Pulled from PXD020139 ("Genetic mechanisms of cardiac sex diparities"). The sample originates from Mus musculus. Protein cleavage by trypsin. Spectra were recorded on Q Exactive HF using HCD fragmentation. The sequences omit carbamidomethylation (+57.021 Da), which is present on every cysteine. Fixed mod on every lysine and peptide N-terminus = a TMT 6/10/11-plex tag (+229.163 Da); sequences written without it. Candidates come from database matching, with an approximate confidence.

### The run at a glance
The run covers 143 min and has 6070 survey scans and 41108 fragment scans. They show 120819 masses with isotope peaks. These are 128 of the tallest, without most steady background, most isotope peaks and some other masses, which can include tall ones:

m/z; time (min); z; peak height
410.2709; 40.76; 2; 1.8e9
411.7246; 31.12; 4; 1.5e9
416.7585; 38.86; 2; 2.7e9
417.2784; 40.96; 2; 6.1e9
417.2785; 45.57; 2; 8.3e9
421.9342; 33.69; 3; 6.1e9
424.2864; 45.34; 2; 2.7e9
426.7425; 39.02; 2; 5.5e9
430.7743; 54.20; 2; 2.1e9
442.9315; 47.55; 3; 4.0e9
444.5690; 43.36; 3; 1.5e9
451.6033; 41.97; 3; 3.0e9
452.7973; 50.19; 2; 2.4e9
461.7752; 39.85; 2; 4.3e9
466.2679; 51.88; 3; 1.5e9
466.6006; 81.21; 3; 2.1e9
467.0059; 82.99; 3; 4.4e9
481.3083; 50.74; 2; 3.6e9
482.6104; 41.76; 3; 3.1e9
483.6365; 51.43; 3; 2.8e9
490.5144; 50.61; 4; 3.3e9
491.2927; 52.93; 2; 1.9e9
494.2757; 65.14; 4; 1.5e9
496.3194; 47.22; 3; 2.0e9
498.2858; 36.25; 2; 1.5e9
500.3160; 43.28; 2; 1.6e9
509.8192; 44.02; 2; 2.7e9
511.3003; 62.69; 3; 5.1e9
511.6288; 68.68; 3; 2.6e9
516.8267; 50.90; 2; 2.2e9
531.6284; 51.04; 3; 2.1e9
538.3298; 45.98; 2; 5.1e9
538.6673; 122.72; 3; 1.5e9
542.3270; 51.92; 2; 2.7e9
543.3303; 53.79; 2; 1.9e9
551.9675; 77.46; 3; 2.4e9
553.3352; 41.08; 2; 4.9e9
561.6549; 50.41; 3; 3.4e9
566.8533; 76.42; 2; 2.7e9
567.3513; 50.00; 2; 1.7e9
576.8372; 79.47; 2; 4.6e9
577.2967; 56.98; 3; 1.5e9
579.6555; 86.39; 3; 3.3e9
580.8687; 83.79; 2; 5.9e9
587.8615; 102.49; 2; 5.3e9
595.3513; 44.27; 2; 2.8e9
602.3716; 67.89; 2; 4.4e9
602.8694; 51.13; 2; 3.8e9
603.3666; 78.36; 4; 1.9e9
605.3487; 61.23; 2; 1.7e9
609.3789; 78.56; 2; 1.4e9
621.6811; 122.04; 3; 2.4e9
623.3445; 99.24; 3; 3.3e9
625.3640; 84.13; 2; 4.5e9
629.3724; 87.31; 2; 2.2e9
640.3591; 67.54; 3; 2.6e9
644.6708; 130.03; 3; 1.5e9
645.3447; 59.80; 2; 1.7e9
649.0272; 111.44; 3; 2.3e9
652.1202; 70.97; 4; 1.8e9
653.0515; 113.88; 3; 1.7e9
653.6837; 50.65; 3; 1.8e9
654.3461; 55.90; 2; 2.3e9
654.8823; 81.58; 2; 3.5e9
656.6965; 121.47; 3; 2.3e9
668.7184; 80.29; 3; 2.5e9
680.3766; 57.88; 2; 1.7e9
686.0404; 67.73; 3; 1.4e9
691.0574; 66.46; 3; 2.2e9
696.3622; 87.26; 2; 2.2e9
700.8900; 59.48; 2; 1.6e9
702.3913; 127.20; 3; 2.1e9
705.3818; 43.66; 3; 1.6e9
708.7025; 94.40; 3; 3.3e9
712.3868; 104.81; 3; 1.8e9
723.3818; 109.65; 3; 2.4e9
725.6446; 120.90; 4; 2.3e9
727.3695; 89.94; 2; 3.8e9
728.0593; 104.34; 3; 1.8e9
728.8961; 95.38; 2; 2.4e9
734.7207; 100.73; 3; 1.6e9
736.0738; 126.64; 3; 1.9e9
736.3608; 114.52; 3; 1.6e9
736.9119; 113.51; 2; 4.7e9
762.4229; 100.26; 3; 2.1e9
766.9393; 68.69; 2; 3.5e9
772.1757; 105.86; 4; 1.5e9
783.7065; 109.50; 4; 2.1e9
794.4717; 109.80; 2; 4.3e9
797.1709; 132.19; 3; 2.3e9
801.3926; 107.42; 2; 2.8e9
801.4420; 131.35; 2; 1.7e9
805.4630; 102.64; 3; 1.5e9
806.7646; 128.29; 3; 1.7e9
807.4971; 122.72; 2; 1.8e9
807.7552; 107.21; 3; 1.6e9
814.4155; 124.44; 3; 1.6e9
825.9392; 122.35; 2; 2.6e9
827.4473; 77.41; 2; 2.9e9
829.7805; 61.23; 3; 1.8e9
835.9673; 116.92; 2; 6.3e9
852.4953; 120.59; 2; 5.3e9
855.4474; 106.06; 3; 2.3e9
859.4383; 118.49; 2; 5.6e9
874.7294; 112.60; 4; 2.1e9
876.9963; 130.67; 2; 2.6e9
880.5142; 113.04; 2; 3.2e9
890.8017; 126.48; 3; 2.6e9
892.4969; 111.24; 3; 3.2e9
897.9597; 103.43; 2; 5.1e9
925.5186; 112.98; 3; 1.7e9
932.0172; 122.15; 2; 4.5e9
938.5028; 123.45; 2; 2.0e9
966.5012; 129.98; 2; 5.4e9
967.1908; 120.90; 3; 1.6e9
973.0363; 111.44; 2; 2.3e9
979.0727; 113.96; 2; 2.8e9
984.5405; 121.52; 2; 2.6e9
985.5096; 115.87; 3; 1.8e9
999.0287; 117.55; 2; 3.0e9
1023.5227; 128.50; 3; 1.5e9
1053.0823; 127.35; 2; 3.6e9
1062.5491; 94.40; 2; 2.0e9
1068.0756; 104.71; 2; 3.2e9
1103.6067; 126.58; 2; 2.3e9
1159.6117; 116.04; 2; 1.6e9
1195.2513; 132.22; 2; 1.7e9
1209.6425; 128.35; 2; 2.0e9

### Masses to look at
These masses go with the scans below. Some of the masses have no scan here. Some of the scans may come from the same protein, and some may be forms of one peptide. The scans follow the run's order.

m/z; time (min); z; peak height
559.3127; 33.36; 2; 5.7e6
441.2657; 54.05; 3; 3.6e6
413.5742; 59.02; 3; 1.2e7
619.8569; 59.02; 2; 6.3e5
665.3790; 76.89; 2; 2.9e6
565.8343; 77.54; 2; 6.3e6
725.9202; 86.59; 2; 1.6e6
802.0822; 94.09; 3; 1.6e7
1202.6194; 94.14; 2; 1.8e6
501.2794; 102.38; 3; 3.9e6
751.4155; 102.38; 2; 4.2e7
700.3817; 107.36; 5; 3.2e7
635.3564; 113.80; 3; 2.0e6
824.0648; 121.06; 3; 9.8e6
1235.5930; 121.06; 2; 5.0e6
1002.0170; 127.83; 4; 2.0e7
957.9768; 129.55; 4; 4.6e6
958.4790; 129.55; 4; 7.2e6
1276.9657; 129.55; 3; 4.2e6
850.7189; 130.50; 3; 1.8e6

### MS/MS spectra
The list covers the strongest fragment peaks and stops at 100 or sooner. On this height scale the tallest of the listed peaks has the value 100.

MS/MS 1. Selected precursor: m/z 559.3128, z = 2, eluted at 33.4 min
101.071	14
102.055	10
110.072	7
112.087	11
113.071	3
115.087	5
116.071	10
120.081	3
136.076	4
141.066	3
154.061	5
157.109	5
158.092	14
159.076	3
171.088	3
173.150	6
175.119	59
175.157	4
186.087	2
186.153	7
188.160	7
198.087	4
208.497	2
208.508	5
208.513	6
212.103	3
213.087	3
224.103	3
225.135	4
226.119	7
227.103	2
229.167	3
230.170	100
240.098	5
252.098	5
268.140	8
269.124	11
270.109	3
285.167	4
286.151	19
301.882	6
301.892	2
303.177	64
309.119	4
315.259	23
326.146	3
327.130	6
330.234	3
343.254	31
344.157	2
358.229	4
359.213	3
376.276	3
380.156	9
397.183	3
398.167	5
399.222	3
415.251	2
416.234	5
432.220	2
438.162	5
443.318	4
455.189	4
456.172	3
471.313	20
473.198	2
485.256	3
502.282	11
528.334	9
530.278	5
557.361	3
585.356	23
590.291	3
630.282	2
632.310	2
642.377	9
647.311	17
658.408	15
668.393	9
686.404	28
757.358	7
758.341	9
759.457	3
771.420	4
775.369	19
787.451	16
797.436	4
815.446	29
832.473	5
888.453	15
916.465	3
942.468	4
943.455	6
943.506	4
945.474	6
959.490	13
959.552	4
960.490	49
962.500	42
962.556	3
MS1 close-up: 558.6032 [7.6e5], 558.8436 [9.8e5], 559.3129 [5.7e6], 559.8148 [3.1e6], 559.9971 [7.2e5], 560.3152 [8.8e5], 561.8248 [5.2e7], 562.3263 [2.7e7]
Proposed peptide: LQGGTEQR
Assignment confidence: very strong, 99%
Peaks accounted for: y1 (175.119), y2 (303.177), y3 (432.220), y5 (590.291), y6 (647.311), y7 (775.369), b1 (343.254), b2 (471.313), b3 (528.334), b4 (585.356), b5 (686.404), b6 (815.446), b7 (943.506), y1-H2O (157.109), y1-NH3 (158.092), y2-H2O (285.167), y2-NH3 (286.151), y6-NH3 (630.282), y7-H2O (757.358), y7-NH3 (758.341), b5-H2O (668.393), b6-H2O (797.436), a1 (315.259), a2 (443.318), a4 (557.361), a5 (658.408), a6 (787.451), internal-GT-H2O (141.066), internal-GT (159.076), internal-QG (186.087), internal-QGGT (344.157), imm Q (101.071), imm E (102.055), imm R-NH3 (112.087), whole tag (230.170)

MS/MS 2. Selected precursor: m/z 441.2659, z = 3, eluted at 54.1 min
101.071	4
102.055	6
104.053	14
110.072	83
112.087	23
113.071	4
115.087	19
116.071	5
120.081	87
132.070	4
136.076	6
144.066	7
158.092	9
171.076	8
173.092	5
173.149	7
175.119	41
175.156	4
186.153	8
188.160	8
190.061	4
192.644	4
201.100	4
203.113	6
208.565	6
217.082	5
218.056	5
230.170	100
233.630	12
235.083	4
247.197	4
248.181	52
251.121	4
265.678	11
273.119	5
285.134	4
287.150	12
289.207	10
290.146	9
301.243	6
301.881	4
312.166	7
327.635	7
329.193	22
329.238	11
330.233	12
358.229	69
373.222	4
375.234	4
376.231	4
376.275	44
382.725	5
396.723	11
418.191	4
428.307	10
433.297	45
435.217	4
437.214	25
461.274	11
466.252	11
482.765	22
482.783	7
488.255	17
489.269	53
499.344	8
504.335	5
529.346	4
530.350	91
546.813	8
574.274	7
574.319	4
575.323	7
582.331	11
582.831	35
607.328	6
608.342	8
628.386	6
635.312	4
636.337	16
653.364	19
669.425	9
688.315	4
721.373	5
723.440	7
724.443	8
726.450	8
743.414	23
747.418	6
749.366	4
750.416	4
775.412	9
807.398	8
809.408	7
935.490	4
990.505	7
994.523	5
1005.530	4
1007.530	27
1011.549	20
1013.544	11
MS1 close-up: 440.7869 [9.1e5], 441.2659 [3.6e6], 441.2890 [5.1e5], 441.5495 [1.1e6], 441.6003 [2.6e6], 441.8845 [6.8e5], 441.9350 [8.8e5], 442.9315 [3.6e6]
Proposed peptide: QMFRPGK
Assignment confidence: very strong, 98%
Peaks accounted for: y1 (376.275), y2 (433.297), y3 (530.350), y3^2 (265.678), y6^2 (482.783), b1 (358.229), b2 (489.269), b3 (636.337), b4^2 (396.723), y4-NH3 (669.425), b4-NH3 (775.412), a1 (330.233), a2 (461.274), a3 (608.342), internal-MFR (435.217), imm Q (101.071), imm M (104.053), imm R-NH3 (112.087), imm F (120.081), whole tag (230.170)

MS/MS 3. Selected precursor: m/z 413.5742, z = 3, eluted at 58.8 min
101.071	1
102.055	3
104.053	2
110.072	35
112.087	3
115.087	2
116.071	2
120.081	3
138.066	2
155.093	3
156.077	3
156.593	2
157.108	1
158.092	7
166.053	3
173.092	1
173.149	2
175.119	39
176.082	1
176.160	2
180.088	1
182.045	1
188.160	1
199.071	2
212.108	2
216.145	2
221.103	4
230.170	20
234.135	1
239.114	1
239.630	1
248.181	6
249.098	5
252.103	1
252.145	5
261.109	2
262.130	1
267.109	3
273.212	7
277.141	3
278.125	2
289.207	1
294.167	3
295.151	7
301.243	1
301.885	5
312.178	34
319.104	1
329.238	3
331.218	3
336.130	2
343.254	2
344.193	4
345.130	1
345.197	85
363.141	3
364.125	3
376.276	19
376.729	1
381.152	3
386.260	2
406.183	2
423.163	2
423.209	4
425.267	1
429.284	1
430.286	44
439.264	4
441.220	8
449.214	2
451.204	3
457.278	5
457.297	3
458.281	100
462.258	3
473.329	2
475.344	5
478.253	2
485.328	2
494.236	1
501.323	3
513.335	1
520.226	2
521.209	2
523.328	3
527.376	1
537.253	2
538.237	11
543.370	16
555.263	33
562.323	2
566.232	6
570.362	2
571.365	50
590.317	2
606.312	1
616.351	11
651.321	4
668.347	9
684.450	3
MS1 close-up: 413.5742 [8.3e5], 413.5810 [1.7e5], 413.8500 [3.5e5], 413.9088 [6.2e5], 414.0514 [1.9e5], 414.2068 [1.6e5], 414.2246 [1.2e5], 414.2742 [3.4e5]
Proposed peptide: DLLINEHR
Assignment confidence: strong, 95%
Peaks accounted for: y1 (175.119), y2 (312.178), y2^2 (156.593), y3 (441.220), y4 (555.263), y5 (668.347), b1 (345.197), b2 (458.281), b3 (571.365), b4 (684.450), y1-H2O (157.108), y1-NH3 (158.092), y2-H2O (294.167), y2-NH3 (295.151), y3-H2O (423.209), y3-H2O^2 (212.108), y4-H2O (537.253), y4-NH3 (538.237), y5-NH3 (651.321), a2 (430.286), a3 (543.370), internal-EH-CO (239.114), internal-EH-H2O (249.098), internal-EH (267.109), internal-NEH-H2O (363.141), internal-NEH (381.152), internal-INEH (494.236), imm E (102.055), imm H (110.072), imm R-NH3 (112.087), whole tag (230.170)

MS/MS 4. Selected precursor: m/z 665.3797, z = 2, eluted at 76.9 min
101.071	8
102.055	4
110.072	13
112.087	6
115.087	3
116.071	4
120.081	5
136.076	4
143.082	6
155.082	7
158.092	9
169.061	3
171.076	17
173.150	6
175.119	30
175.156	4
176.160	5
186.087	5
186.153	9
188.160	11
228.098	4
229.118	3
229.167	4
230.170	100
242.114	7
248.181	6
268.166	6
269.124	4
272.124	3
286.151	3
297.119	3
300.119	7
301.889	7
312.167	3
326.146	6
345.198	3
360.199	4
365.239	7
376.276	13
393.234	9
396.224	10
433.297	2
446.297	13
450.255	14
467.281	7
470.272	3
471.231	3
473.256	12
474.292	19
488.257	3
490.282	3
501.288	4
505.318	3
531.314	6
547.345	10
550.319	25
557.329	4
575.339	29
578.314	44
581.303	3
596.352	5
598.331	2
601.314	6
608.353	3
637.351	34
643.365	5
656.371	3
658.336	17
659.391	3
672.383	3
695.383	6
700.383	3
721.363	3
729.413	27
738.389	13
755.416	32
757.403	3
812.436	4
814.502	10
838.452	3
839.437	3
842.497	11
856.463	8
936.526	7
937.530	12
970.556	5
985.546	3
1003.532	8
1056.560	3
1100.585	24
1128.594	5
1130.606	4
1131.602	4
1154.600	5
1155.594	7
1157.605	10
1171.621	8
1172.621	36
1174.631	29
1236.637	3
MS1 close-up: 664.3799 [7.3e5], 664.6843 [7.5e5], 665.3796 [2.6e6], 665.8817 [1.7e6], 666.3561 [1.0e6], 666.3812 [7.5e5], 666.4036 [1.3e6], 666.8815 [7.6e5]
Proposed peptide: PFTPGLQGQR
Assignment confidence: very strong, 99%
Peaks accounted for: y1 (175.119), y3 (360.199), y4 (488.257), y7 (755.416), y8 (856.463), y9 (1003.532), b2 (474.292), b3 (575.339), b5 (729.413), b6 (842.497), b7 (970.556), y1-NH3 (158.092), y2-NH3 (286.151), y4-NH3 (471.231), y7-NH3 (738.389), y8-H2O (838.452), y8-NH3 (839.437), b3-H2O (557.329), a2 (446.297), a3 (547.345), a6 (814.502), p-H2O^2 (656.371), internal-PGL (268.166), internal-PGLQ (396.224), internal-PGLQGQ (581.303), imm Q (101.071), imm R-NH3 (112.087), imm F (120.081), whole tag (230.170)

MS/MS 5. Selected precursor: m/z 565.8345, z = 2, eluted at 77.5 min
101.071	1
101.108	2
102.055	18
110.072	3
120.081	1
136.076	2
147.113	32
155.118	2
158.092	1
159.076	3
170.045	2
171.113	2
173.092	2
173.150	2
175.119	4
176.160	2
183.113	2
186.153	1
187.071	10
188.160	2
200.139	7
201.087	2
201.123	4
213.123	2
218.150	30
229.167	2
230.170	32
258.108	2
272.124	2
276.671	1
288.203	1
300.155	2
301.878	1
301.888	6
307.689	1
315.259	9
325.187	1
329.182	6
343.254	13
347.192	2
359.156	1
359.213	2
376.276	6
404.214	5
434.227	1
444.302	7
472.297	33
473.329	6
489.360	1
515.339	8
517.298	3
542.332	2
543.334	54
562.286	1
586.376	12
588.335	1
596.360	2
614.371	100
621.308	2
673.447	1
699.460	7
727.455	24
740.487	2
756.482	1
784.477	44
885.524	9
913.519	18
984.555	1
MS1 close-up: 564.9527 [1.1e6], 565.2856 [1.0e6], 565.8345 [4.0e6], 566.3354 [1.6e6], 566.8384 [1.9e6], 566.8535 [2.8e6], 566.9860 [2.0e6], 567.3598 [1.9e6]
Proposed peptide: ELAAWRR
Assignment confidence: weak, 40%
Peaks accounted for: y1 (175.119), y3 (517.298), y4 (588.335), b1 (359.213), b2 (472.297), b3 (543.334), b4 (614.371), y1-NH3 (158.092), b4-H2O (596.360), a2 (444.302), a3 (515.339), a4 (586.376), imm E (102.055), whole tag (230.170)

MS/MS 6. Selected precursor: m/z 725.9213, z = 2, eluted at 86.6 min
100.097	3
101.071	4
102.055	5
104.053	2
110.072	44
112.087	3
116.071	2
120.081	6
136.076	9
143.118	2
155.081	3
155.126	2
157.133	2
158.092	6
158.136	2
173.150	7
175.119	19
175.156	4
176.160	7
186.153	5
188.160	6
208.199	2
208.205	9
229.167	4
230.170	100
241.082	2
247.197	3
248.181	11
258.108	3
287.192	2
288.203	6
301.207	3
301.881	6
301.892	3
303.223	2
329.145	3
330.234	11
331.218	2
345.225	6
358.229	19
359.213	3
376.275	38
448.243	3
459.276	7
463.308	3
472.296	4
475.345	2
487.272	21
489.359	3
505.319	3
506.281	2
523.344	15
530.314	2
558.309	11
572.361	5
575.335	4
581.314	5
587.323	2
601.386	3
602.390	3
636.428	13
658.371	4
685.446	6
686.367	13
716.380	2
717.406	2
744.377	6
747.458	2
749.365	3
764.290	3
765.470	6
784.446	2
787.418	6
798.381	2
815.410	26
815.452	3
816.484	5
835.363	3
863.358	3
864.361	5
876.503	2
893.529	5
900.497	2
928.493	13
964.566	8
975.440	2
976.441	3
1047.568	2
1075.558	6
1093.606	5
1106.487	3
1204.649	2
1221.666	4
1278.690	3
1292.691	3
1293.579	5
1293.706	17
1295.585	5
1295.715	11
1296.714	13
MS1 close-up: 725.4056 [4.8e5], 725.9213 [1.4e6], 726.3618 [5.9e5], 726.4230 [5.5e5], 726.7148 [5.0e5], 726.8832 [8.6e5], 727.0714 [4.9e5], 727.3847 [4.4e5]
Proposed peptide: QEAQELFK
Assignment confidence: very strong, 99%
Peaks accounted for: y1 (376.275), y2 (523.344), y3 (636.428), y4 (765.470), y5 (893.529), y6 (964.566), y7 (1093.606), b1 (358.229), b2 (487.272), b3 (558.309), b4 (686.367), b5 (815.410), b6 (928.493), b7 (1075.558), y4-H2O (747.458), y5-NH3 (876.503), b5-NH3 (798.381), a1 (330.234), a2 (459.276), a3 (530.314), a4 (658.371), a5 (787.418), a6 (900.497), a7 (1047.568), p-NH3^2 (717.406), internal-EAQ (329.145), imm Q (101.071), imm E (102.055), imm F (120.081), whole tag (230.170)

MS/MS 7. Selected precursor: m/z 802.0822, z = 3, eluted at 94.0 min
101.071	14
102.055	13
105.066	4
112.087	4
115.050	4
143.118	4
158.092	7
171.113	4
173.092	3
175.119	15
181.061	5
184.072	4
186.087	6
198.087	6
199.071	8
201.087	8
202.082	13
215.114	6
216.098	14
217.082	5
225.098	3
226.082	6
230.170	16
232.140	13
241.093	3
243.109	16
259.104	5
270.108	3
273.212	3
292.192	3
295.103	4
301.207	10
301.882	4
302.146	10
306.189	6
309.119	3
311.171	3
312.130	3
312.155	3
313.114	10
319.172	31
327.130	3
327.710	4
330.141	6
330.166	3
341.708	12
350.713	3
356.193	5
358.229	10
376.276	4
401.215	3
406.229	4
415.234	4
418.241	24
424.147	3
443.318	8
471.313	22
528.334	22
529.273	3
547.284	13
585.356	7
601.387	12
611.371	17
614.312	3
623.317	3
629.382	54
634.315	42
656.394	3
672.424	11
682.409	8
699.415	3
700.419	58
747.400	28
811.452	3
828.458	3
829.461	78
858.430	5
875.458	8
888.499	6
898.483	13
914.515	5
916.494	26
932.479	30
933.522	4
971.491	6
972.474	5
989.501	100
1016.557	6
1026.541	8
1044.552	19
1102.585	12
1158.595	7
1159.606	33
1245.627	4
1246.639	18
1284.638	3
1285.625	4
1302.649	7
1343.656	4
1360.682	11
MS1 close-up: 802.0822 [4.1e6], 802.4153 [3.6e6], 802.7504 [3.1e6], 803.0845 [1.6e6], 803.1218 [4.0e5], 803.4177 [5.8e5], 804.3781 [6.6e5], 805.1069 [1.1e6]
Proposed peptide: AGLGTAESQNSGLGGQLSEVSGR
Assignment confidence: very strong, 99%
Peaks accounted for: y1 (175.119), y2 (232.140), y3 (319.172), y4 (418.241), y5 (547.284), y6 (634.315), y7 (747.400), y8 (875.458), y9 (932.479), y10 (989.501), y11 (1102.585), y12 (1159.606), y13 (1246.639), y14 (1360.682), b1 (301.207), b2 (358.229), b3 (471.313), b4 (528.334), b5 (629.382), b6 (700.419), b7 (829.461), b8 (916.494), b9 (1044.552), b10 (1158.595), b11 (1245.627), b12 (1302.649), y1-NH3 (158.092), y2-NH3 (215.114), y3-NH3 (302.146), y4-NH3 (401.215), y5-H2O (529.273), y8-NH3 (858.430), y10-H2O (971.491), y10-NH3 (972.474), y14-NH3 (1343.656), b5-H2O (611.371), b6-H2O (682.409), b7-H2O (811.452), b8-H2O (898.483), b9-H2O (1026.541), b12-H2O (1284.638), b12-NH3 (1285.625), a1 (273.212), a3 (443.318), a5 (601.387), a6 (672.424), a8 (888.499), a9 (1016.557), internal-GG (115.050), internal-GL-CO (143.118), internal-GL (171.113), internal-TA (173.092), internal-NS-H2O (184.072), internal-GQ (186.087), internal-SQ-H2O (198.087), internal-ES-H2O (199.071), internal-AE (201.087), internal-NS (202.082), internal-SQ (216.098), internal-ES (217.082), internal-NSG-H2O (241.093), internal-QN (243.109), internal-NSG (259.104), internal-SQN-H2O (312.130), internal-LSE-H2O (312.155), internal-SQN (330.141), internal-LSE (330.166), internal-LGGQ (356.193), imm Q (101.071), imm E (102.055), imm R-NH3 (112.087), whole tag (230.170)

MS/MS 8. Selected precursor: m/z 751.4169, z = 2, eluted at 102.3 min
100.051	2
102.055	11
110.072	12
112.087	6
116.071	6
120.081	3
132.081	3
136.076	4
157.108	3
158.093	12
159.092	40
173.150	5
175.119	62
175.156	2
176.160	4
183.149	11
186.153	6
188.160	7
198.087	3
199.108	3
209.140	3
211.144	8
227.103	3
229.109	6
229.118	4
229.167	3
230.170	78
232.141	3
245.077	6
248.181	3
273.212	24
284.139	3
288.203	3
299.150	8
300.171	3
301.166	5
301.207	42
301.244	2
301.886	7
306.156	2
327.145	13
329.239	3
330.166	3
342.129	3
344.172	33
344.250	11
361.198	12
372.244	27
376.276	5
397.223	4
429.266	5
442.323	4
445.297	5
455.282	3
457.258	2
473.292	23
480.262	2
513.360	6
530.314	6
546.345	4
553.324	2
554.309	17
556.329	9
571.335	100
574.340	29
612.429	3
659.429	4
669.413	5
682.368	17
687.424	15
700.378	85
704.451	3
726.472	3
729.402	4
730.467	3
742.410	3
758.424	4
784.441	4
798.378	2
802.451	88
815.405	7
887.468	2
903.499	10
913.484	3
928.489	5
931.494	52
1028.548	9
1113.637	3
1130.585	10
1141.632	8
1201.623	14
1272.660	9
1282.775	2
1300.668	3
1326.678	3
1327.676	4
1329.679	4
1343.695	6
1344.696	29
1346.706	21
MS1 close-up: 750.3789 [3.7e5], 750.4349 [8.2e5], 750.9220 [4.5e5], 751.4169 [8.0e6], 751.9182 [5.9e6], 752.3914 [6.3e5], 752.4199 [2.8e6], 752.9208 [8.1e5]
Proposed peptide: AATTLDEPIWR
Assignment confidence: very strong, 99%
Peaks accounted for: y1 (175.119), y2 (361.198), y4 (571.335), y5 (700.378), y6 (815.405), y7 (928.489), y9 (1130.585), y10 (1201.623), b1 (301.207), b2 (372.244), b3 (473.292), b4 (574.340), b5 (687.424), b6 (802.451), b7 (931.494), b8 (1028.548), b9 (1141.632), y1-H2O (157.108), y1-NH3 (158.093), y2-NH3 (344.172), y3-NH3 (457.258), y4-H2O (553.324), y4-NH3 (554.309), y5-H2O (682.368), y6-NH3 (798.378), b3-H2O (455.282), b4-H2O (556.329), b5-H2O (669.413), b6-H2O (784.441), b7-H2O (913.484), a1 (273.212), a2 (344.250), a3 (445.297), a4 (546.345), a5 (659.429), a7 (903.499), a9 (1113.637), p-H2O^2 (742.410), internal-PI-CO (183.149), internal-EP-CO (199.108), internal-PI (211.144), internal-EP (227.103), internal-LD (229.118), internal-DE (245.077), internal-IW (300.171), internal-TLD (330.166), internal-DEP (342.129), internal-PIW (397.223), imm E (102.055), imm R-NH3 (112.087), imm W (159.092), whole tag (230.170)

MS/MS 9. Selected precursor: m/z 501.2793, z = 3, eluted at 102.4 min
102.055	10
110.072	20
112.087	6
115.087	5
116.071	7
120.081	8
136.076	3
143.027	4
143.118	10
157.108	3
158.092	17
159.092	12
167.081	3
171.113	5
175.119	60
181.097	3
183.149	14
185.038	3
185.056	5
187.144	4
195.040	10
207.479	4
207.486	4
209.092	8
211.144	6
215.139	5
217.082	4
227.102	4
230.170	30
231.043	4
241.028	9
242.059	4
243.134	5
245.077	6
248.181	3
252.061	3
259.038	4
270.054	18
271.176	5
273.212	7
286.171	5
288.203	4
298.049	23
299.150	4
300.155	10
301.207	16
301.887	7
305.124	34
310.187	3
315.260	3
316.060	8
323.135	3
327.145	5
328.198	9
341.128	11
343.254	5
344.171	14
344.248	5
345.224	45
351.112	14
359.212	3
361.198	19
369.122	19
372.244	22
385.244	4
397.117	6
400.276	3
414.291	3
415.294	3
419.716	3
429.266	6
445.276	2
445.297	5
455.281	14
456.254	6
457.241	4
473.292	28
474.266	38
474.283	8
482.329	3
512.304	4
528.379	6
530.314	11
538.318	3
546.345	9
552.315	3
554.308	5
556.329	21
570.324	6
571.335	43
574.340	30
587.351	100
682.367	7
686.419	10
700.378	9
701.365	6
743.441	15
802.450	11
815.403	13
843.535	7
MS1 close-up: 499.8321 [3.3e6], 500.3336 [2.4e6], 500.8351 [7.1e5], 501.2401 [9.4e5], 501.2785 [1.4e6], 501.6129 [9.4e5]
Same neutral mass as scan 8, at another charge and at about the same time. The peaks in common include scan 8's b3, b4, b6, y1, y2, y4, y5 and y6.
Proposed peptide: AATTLDEPIWR
Assignment confidence: very strong, 99%
Peaks accounted for: y1 (175.119), y2 (361.198), y3 (474.283), y4 (571.335), y4^2 (286.171), y5 (700.378), y6 (815.403), b1 (301.207), b2 (372.244), b3 (473.292), b4 (574.340), b6 (802.450), y1-H2O (157.108), y1-NH3 (158.092), y2-NH3 (344.171), y4-NH3 (554.308), y5-H2O (682.367), b3-H2O (455.281), b4-H2O (556.329), a1 (273.212), a2 (344.248), a3 (445.297), a4 (546.345), imm E (102.055), imm R-NH3 (112.087), imm W (159.092), whole tag (230.170)

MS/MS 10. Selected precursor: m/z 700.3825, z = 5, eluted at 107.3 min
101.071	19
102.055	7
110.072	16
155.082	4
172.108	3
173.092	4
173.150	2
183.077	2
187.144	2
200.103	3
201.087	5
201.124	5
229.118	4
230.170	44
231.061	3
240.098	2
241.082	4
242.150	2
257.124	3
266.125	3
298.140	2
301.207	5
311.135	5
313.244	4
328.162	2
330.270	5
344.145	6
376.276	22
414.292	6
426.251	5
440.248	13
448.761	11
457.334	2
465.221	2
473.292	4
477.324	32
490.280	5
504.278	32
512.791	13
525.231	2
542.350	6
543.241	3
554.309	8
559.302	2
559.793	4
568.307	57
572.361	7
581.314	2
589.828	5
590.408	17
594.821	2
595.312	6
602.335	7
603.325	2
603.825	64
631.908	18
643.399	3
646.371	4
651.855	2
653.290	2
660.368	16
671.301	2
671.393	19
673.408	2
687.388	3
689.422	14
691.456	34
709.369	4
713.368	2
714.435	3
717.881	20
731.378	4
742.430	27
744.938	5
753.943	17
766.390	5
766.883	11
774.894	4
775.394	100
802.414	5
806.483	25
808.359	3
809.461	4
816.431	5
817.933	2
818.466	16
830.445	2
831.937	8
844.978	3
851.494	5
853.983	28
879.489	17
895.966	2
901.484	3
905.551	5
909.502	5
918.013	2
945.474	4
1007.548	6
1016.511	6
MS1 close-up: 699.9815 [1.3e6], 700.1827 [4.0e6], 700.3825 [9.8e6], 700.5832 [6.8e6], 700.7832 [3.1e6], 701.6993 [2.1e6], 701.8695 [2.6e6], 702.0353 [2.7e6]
Proposed peptide: ALQEAHQQTLDDLQAEEDKVNSLSK
Assignment confidence: strong, 90%
Peaks accounted for: y1 (376.276), b1 (301.207), b2 (414.292), b3 (542.350), b4 (671.393), b5 (742.430), b6 (879.489), b6^2 (440.248), b7 (1007.548), b7^2 (504.278), b8^2 (568.307), b8-H2O^2 (559.302), b8-NH3^2 (559.793), a4 (643.399), a5 (714.435), a6 (851.494), internal-LDD (344.145), internal-AHQQ (465.221), internal-DKV (572.361), internal-EDK (602.335), internal-EEDK (731.378), imm Q (101.071), imm E (102.055), imm H (110.072), whole tag (230.170)

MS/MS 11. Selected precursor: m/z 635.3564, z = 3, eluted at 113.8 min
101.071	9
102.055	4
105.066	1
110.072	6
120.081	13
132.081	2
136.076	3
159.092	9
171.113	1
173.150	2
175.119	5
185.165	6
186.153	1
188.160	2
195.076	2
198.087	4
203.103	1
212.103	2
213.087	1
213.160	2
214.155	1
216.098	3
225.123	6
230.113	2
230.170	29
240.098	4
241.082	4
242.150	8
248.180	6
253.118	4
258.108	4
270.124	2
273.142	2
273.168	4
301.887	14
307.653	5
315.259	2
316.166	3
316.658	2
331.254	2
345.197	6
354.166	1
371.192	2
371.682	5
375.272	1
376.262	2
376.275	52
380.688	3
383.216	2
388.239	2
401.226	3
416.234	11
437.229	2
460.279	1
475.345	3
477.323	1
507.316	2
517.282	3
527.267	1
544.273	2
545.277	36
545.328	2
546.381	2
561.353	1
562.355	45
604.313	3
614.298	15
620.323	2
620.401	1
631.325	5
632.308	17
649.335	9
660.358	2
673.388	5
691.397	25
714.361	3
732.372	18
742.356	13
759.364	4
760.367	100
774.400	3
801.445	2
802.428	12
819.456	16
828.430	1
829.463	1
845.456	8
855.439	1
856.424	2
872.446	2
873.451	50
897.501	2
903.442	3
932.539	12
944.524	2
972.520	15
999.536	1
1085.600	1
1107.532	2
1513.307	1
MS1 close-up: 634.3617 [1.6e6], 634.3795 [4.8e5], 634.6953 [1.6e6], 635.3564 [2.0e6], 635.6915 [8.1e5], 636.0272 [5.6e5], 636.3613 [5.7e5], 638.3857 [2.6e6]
Proposed peptide: DAESQLVLQEWK
Assignment confidence: very strong, 99%
Peaks accounted for: y1 (376.275), y2 (562.355), y3 (691.397), y4 (819.456), y5 (932.539), b1 (345.197), b2 (416.234), b3 (545.277), b4 (632.308), b5 (760.367), b6 (873.451), b7 (972.520), b8 (1085.600), y2-NH3 (545.328), y2-NH3^2 (273.168), y3-H2O (673.388), y4-H2O (801.445), y4-NH3 (802.428), y4-H2O^2 (401.226), b3-H2O (527.267), b4-H2O (614.298), b5-H2O (742.356), b6-H2O (855.439), b6-NH3 (856.424), a2 (388.239), a3 (517.282), a4 (604.313), a5 (732.372), a6 (845.456), a7 (944.524), internal-LV-CO (185.165), internal-SQ-H2O (198.087), internal-LV (213.160), internal-QL-CO (214.155), internal-SQ (216.098), internal-QE-CO (230.113), internal-QE-H2O (240.098), internal-QL (242.150), internal-QE (258.108), internal-LQE (371.192), imm Q (101.071), imm E (102.055), imm W (159.092), whole tag (230.170)
Likely also present: VMAENEFGVGVPTETSDAVK, 4+, precursor 635.34. Ions: b2 (460.279), y2 (475.345), y3 (546.381), b4 (660.358), b5 (774.400), b6 (903.442), b8 (1107.532)

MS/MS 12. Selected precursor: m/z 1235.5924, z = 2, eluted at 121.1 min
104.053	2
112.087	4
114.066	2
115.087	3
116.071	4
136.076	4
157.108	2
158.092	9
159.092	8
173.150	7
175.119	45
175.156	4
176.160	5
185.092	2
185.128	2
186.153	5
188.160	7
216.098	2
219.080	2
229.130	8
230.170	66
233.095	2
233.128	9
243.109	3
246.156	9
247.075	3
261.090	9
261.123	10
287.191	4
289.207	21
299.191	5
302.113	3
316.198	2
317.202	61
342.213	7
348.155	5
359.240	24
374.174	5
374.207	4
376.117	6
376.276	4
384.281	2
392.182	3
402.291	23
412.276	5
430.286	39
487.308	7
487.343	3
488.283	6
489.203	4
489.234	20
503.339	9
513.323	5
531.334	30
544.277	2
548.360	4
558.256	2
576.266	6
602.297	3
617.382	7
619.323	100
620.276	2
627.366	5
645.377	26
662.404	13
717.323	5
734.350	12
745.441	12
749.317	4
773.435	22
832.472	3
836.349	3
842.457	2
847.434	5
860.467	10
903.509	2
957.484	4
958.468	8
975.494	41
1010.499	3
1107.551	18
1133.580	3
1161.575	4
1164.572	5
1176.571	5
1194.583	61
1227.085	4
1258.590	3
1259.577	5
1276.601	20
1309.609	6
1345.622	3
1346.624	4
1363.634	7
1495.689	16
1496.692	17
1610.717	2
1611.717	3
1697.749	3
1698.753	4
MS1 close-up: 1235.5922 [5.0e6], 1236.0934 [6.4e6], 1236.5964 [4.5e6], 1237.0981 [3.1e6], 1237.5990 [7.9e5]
Proposed peptide: SLTNQSDWDSPYLDMELAR
Assignment confidence: very strong, 99%
Peaks accounted for: y1 (175.119), y2 (246.156), y3 (359.240), y4 (488.283), y5 (619.323), y6 (734.350), y7 (847.434), y8 (1010.499), y9 (1107.551), y10 (1194.583), y11 (1309.609), y12 (1495.689), y13 (1610.717), y14 (1697.749), b1 (317.202), b2 (430.286), b3 (531.334), b4 (645.377), b5 (773.435), b6 (860.467), b7 (975.494), b8 (1161.575), b9 (1276.601), b10 (1363.634), y1-H2O (157.108), y1-NH3 (158.092), y2-NH3 (229.130), y3-NH3 (342.213), y5-NH3 (602.297), y6-NH3 (717.323), y10-H2O (1176.571), b2-H2O (412.276), b3-H2O (513.323), b4-H2O (627.366), b6-H2O (842.457), b7-H2O (957.484), b7-NH3 (958.468), b9-H2O (1258.590), b9-NH3 (1259.577), b10-H2O (1345.622), a1 (289.207), a2 (402.291), a3 (503.339), a4 (617.382), a5 (745.441), a6 (832.472), a8 (1133.580), p-NH3^2 (1227.085), internal-SP (185.092), internal-LA (185.128), internal-TN (216.098), internal-DM-CO (219.080), internal-ME-CO (233.095), internal-PY-CO (233.128), internal-NQ (243.109), internal-DM (247.075), internal-ME (261.090), internal-PY (261.123), internal-DW (302.113), internal-SPY (348.155), internal-MEL (374.174), internal-PYL (374.207), internal-DME (376.117), internal-YLD (392.182), internal-LDME (489.203), internal-PYLD (489.234), internal-PYLDM (620.276), internal-PYLDME (749.317), imm M (104.053), imm R-NH3 (112.087), imm Y (136.076), imm W (159.092), whole tag (230.170), b10-H2O+i (1346.624), y12+i (1496.692), y13+i (1611.717), y14+i (1698.753)

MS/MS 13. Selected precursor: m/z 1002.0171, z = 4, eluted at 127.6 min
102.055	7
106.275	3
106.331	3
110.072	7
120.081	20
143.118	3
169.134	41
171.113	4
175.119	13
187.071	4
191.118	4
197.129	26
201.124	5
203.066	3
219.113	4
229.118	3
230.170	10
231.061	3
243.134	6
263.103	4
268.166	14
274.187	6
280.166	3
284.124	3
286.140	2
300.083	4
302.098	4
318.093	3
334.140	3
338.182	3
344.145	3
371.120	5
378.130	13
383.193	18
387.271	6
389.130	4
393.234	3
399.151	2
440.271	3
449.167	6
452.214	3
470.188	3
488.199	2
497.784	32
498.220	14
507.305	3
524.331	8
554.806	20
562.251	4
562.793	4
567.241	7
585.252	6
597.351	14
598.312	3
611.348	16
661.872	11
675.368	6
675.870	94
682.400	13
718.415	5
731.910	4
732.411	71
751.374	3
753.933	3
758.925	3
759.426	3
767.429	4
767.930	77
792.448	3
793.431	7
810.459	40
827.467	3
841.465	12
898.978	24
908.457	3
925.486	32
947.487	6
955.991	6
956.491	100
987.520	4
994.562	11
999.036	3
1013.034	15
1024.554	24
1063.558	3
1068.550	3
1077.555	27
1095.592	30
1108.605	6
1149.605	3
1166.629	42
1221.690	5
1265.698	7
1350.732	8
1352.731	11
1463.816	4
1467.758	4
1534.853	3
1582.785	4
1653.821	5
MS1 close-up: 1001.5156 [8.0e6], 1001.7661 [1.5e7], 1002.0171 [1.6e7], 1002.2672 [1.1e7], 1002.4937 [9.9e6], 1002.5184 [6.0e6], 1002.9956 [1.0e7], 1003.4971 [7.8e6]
Proposed peptide: no peptide assigned

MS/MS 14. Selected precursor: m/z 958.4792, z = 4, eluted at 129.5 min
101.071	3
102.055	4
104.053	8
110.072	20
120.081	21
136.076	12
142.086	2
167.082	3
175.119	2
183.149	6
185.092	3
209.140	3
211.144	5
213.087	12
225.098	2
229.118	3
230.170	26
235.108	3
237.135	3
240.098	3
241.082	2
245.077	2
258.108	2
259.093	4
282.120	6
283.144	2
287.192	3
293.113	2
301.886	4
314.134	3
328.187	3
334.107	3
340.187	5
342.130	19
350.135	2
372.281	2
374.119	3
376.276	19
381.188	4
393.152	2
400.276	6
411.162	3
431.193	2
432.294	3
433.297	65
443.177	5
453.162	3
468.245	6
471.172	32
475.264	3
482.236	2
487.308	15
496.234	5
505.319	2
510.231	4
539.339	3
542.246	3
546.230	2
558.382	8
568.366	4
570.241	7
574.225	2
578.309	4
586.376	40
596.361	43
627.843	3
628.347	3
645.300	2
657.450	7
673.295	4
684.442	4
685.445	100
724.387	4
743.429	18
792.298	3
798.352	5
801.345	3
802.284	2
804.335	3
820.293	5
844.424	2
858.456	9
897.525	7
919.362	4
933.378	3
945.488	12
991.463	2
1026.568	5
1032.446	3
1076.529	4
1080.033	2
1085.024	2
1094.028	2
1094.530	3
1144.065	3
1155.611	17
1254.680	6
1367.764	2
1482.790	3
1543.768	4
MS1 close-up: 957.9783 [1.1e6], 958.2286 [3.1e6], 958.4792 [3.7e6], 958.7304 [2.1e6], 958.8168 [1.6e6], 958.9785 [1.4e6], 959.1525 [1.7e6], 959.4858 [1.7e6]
Proposed peptide: GLSVVPDEEVIDMYEGSHVPLEQMSDFYGK at M+2
Assignment confidence: very strong, 99%
Peaks accounted for: y1 (376.276), y2 (433.297), y3 (596.361), y4 (743.429), y5 (858.456), y6 (945.488), y7 (1076.529), y11 (1543.768), b1 (287.192), b2 (400.276), b3 (487.308), b4 (586.376), b5 (685.445), b7 (897.525), b8 (1026.568), b9 (1155.611), b10 (1254.680), b11 (1367.764), b12 (1482.790), b18^2 (1094.028), b4-H2O (568.366), b18-H2O^2 (1085.024), a2 (372.281), a4 (558.382), a5 (657.450), internal-PL-CO (183.149), internal-PD-CO (185.092), internal-HV-CO (209.140), internal-PL (211.144), internal-PD (213.087), internal-SH (225.098), internal-EV (229.118), internal-HV (237.135), internal-EQ-H2O (240.098), internal-EE-H2O (241.082), internal-DE (245.077), internal-EQ (258.108), internal-EE (259.093), internal-GSH (282.120), internal-YE (293.113), internal-VID (328.187), internal-MSD (334.107), internal-PLE (340.187), internal-PDE (342.130), internal-YEG (350.135), internal-DEE (374.119), internal-GSHV (381.188), internal-EGSH (411.162), internal-PLEQ (468.245), internal-PDEE (471.172), internal-PDEEV (570.241), imm Q (101.071), imm E (102.055), imm M (104.053), imm H (110.072), imm F (120.081), imm Y (136.076), whole tag (230.170), b18^2+i (1094.530)

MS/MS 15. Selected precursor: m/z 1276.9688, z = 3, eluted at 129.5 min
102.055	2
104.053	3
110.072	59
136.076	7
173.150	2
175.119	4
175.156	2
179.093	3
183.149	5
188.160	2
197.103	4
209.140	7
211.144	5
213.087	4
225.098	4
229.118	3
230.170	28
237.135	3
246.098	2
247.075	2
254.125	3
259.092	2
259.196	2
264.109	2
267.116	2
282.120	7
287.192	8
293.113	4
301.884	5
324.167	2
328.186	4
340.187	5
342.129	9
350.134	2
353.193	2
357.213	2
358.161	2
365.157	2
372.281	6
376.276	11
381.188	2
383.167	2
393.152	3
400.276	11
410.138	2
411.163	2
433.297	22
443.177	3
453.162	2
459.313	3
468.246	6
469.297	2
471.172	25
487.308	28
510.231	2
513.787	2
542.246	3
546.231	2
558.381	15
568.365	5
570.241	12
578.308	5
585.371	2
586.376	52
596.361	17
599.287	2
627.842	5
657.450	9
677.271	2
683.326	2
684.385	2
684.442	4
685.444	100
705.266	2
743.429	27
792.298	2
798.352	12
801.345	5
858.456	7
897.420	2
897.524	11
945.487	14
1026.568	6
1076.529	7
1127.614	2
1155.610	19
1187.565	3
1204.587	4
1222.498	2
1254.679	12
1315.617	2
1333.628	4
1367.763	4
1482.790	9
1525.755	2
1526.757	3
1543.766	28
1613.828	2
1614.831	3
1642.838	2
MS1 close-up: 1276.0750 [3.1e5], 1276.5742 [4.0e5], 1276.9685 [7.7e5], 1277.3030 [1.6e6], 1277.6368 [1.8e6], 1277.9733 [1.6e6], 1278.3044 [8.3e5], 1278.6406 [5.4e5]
Proposed peptide: GLSVVPDEEVIDMYEGSHVPLEQMSDFYGK
Assignment confidence: very strong, 99%
Peaks accounted for: y1 (376.276), y2 (433.297), y3 (596.361), y4 (743.429), y5 (858.456), y6 (945.487), y7 (1076.529), y8 (1204.587), y9 (1333.628), y11 (1543.766), y12 (1642.838), b1 (287.192), b2 (400.276), b3 (487.308), b4 (586.376), b5 (685.444), b7 (897.524), b8 (1026.568), b9 (1155.610), b10 (1254.679), b11 (1367.763), b12 (1482.790), b13 (1613.828), y8-NH3 (1187.565), y9-H2O (1315.617), y11-H2O (1525.755), b3-H2O (469.297), b4-H2O (568.365), a1 (259.196), a2 (372.281), a3 (459.313), a4 (558.381), a5 (657.450), a9 (1127.614), internal-PL-CO (183.149), internal-SH-CO (197.103), internal-HV-CO (209.140), internal-PL (211.144), internal-PD (213.087), internal-SH (225.098), internal-EV (229.118), internal-HV (237.135), internal-DM (247.075), internal-EE (259.092), internal-GSH-H2O (264.109), internal-GSH (282.120), internal-YE (293.113), internal-SHV (324.167), internal-VID (328.186), internal-PLE (340.187), internal-PDE (342.129), internal-YEG (350.134), internal-EEV (358.161), internal-GSHV (381.188), internal-DMY (410.138), internal-EGSH (411.163), internal-PLEQ (468.246), internal-PDEE (471.172), internal-PDEEV (570.241), internal-PLEQM (599.287), internal-PDEEVI (683.326), imm E (102.055), imm M (104.053), imm H (110.072), imm Y (136.076), whole tag (230.170), y11-H2O+i (1526.757), b13+i (1614.831)

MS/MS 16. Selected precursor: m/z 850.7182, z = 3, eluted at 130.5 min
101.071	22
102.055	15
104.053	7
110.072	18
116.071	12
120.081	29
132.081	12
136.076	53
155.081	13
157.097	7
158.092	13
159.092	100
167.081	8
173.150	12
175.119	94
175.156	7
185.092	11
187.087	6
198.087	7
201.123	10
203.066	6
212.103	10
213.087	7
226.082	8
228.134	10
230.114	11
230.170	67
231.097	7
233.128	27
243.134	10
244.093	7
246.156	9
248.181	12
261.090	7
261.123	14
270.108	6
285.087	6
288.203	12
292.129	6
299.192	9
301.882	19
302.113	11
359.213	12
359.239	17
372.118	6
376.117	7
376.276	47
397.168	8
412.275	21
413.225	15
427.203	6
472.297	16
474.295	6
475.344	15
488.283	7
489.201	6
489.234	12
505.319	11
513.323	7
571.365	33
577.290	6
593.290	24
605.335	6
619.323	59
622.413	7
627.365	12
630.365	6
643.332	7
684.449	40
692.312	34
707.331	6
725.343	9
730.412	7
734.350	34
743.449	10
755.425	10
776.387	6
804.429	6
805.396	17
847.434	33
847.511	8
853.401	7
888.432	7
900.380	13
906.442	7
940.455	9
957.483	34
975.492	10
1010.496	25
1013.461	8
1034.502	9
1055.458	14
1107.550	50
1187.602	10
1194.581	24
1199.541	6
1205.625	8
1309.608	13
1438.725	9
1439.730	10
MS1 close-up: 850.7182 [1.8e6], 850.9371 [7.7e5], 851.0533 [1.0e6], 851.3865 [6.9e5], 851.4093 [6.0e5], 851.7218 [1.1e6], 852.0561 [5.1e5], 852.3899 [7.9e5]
Compared with scan 12, this peptide measures about 79.96 Da heavier. The peaks in common include scan 12's y4, y5, y6, y7, y8, y9, y10 and y11. Moved by the same mass: that scan's b1 to 397.168, b4 to 725.343, b5 to 853.401, b7 to 1055.458.
Proposed peptide: S(+79.97)LTNQSDWDSPYLDMELAR
Assignment confidence: very strong, 99%
Peaks accounted for: y1 (175.119), y2 (246.156), y3 (359.239), y4 (488.283), y5 (619.323), y6 (734.350), y7 (847.434), y8 (1010.496), y9 (1107.550), y10 (1194.581), y11 (1309.608), b1 (397.168), b4 (725.343), b5 (853.401), b7 (1055.458), y1-NH3 (158.092), b2-H3PO4 (412.275), b3-H3PO4 (513.323), b3-H2O (593.290), b4-H3PO4 (627.365), b4-H2O (707.331), b5-H3PO4 (755.425), b7-H3PO4 (957.483), internal-SP-CO (157.097), internal-SP-H2O (167.081), internal-SP (185.092), internal-SD (203.066), internal-PY-CO (233.128), internal-EL (243.134), internal-ME (261.090), internal-PY (261.123), internal-DW (302.113), internal-DME (376.117), internal-LDME (489.201), internal-PYLD (489.234), imm Q (101.071), imm E (102.055), imm M (104.053), imm Y (136.076), imm W (159.092), whole tag (230.170)

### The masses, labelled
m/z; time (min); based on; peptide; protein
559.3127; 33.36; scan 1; LQGGTEQR; Synpo2l
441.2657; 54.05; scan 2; QMFRPGK; Synpo2l
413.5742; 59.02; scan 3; DLLINEHR; Nt5dc3
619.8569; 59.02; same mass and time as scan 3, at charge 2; DLLINEHR; Nt5dc3
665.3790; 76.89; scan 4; PFTPGLQGQR; Synpo2l
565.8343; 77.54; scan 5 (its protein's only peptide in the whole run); ELAAWRR (only a guess); Phf3, if the peptide is right (rests on one peptide)
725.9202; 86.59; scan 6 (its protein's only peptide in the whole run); QEAQELFK; Crnkl1 (rests on one peptide)
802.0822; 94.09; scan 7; AGLGTAESQNSGLGGQLSEVSGR; Synpo2l
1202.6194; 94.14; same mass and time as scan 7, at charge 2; AGLGTAESQNSGLGGQLSEVSGR; Synpo2l
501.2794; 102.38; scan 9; AATTLDEPIWR; Synpo2l
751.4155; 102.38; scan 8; AATTLDEPIWR; Synpo2l
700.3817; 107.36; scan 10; ALQEAHQQTLDDLQAEEDKVNSLSK; Myh3
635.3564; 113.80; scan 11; DAESQLVLQEWK; Nt5dc3
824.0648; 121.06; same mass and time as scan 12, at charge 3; SLTNQSDWDSPYLDMELAR; Synpo2l
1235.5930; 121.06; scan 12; SLTNQSDWDSPYLDMELAR; Synpo2l
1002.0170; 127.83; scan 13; unlabelled; -
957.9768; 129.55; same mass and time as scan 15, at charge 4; GLSVVPDEEVIDMYEGSHVPLEQMSDFYGK; Nt5dc3
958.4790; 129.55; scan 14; GLSVVPDEEVIDMYEGSHVPLEQMSDFYGK at M+2; Nt5dc3
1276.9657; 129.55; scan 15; GLSVVPDEEVIDMYEGSHVPLEQMSDFYGK; Nt5dc3
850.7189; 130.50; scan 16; S(+79.97)LTNQSDWDSPYLDMELAR; Synpo2l

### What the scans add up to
- Scans 1, 2, 4, 7, 8, 9, 12 and 16: 6 peptides of Synaptopodin 2-like protein (Synpo2l, Q8BWB1). These scans cover residues 21-28, 342-383, 467-476, 632-638 and 910-920 of its 975 residues.
- Scans 3, 11, 14 and 15: 3 peptides of 5'-nucleotidase domain-containing protein 3 (Nt5dc3, Q3UHB1). These scans cover residues 122-129, 174-203 and 445-456 of its 546 residues.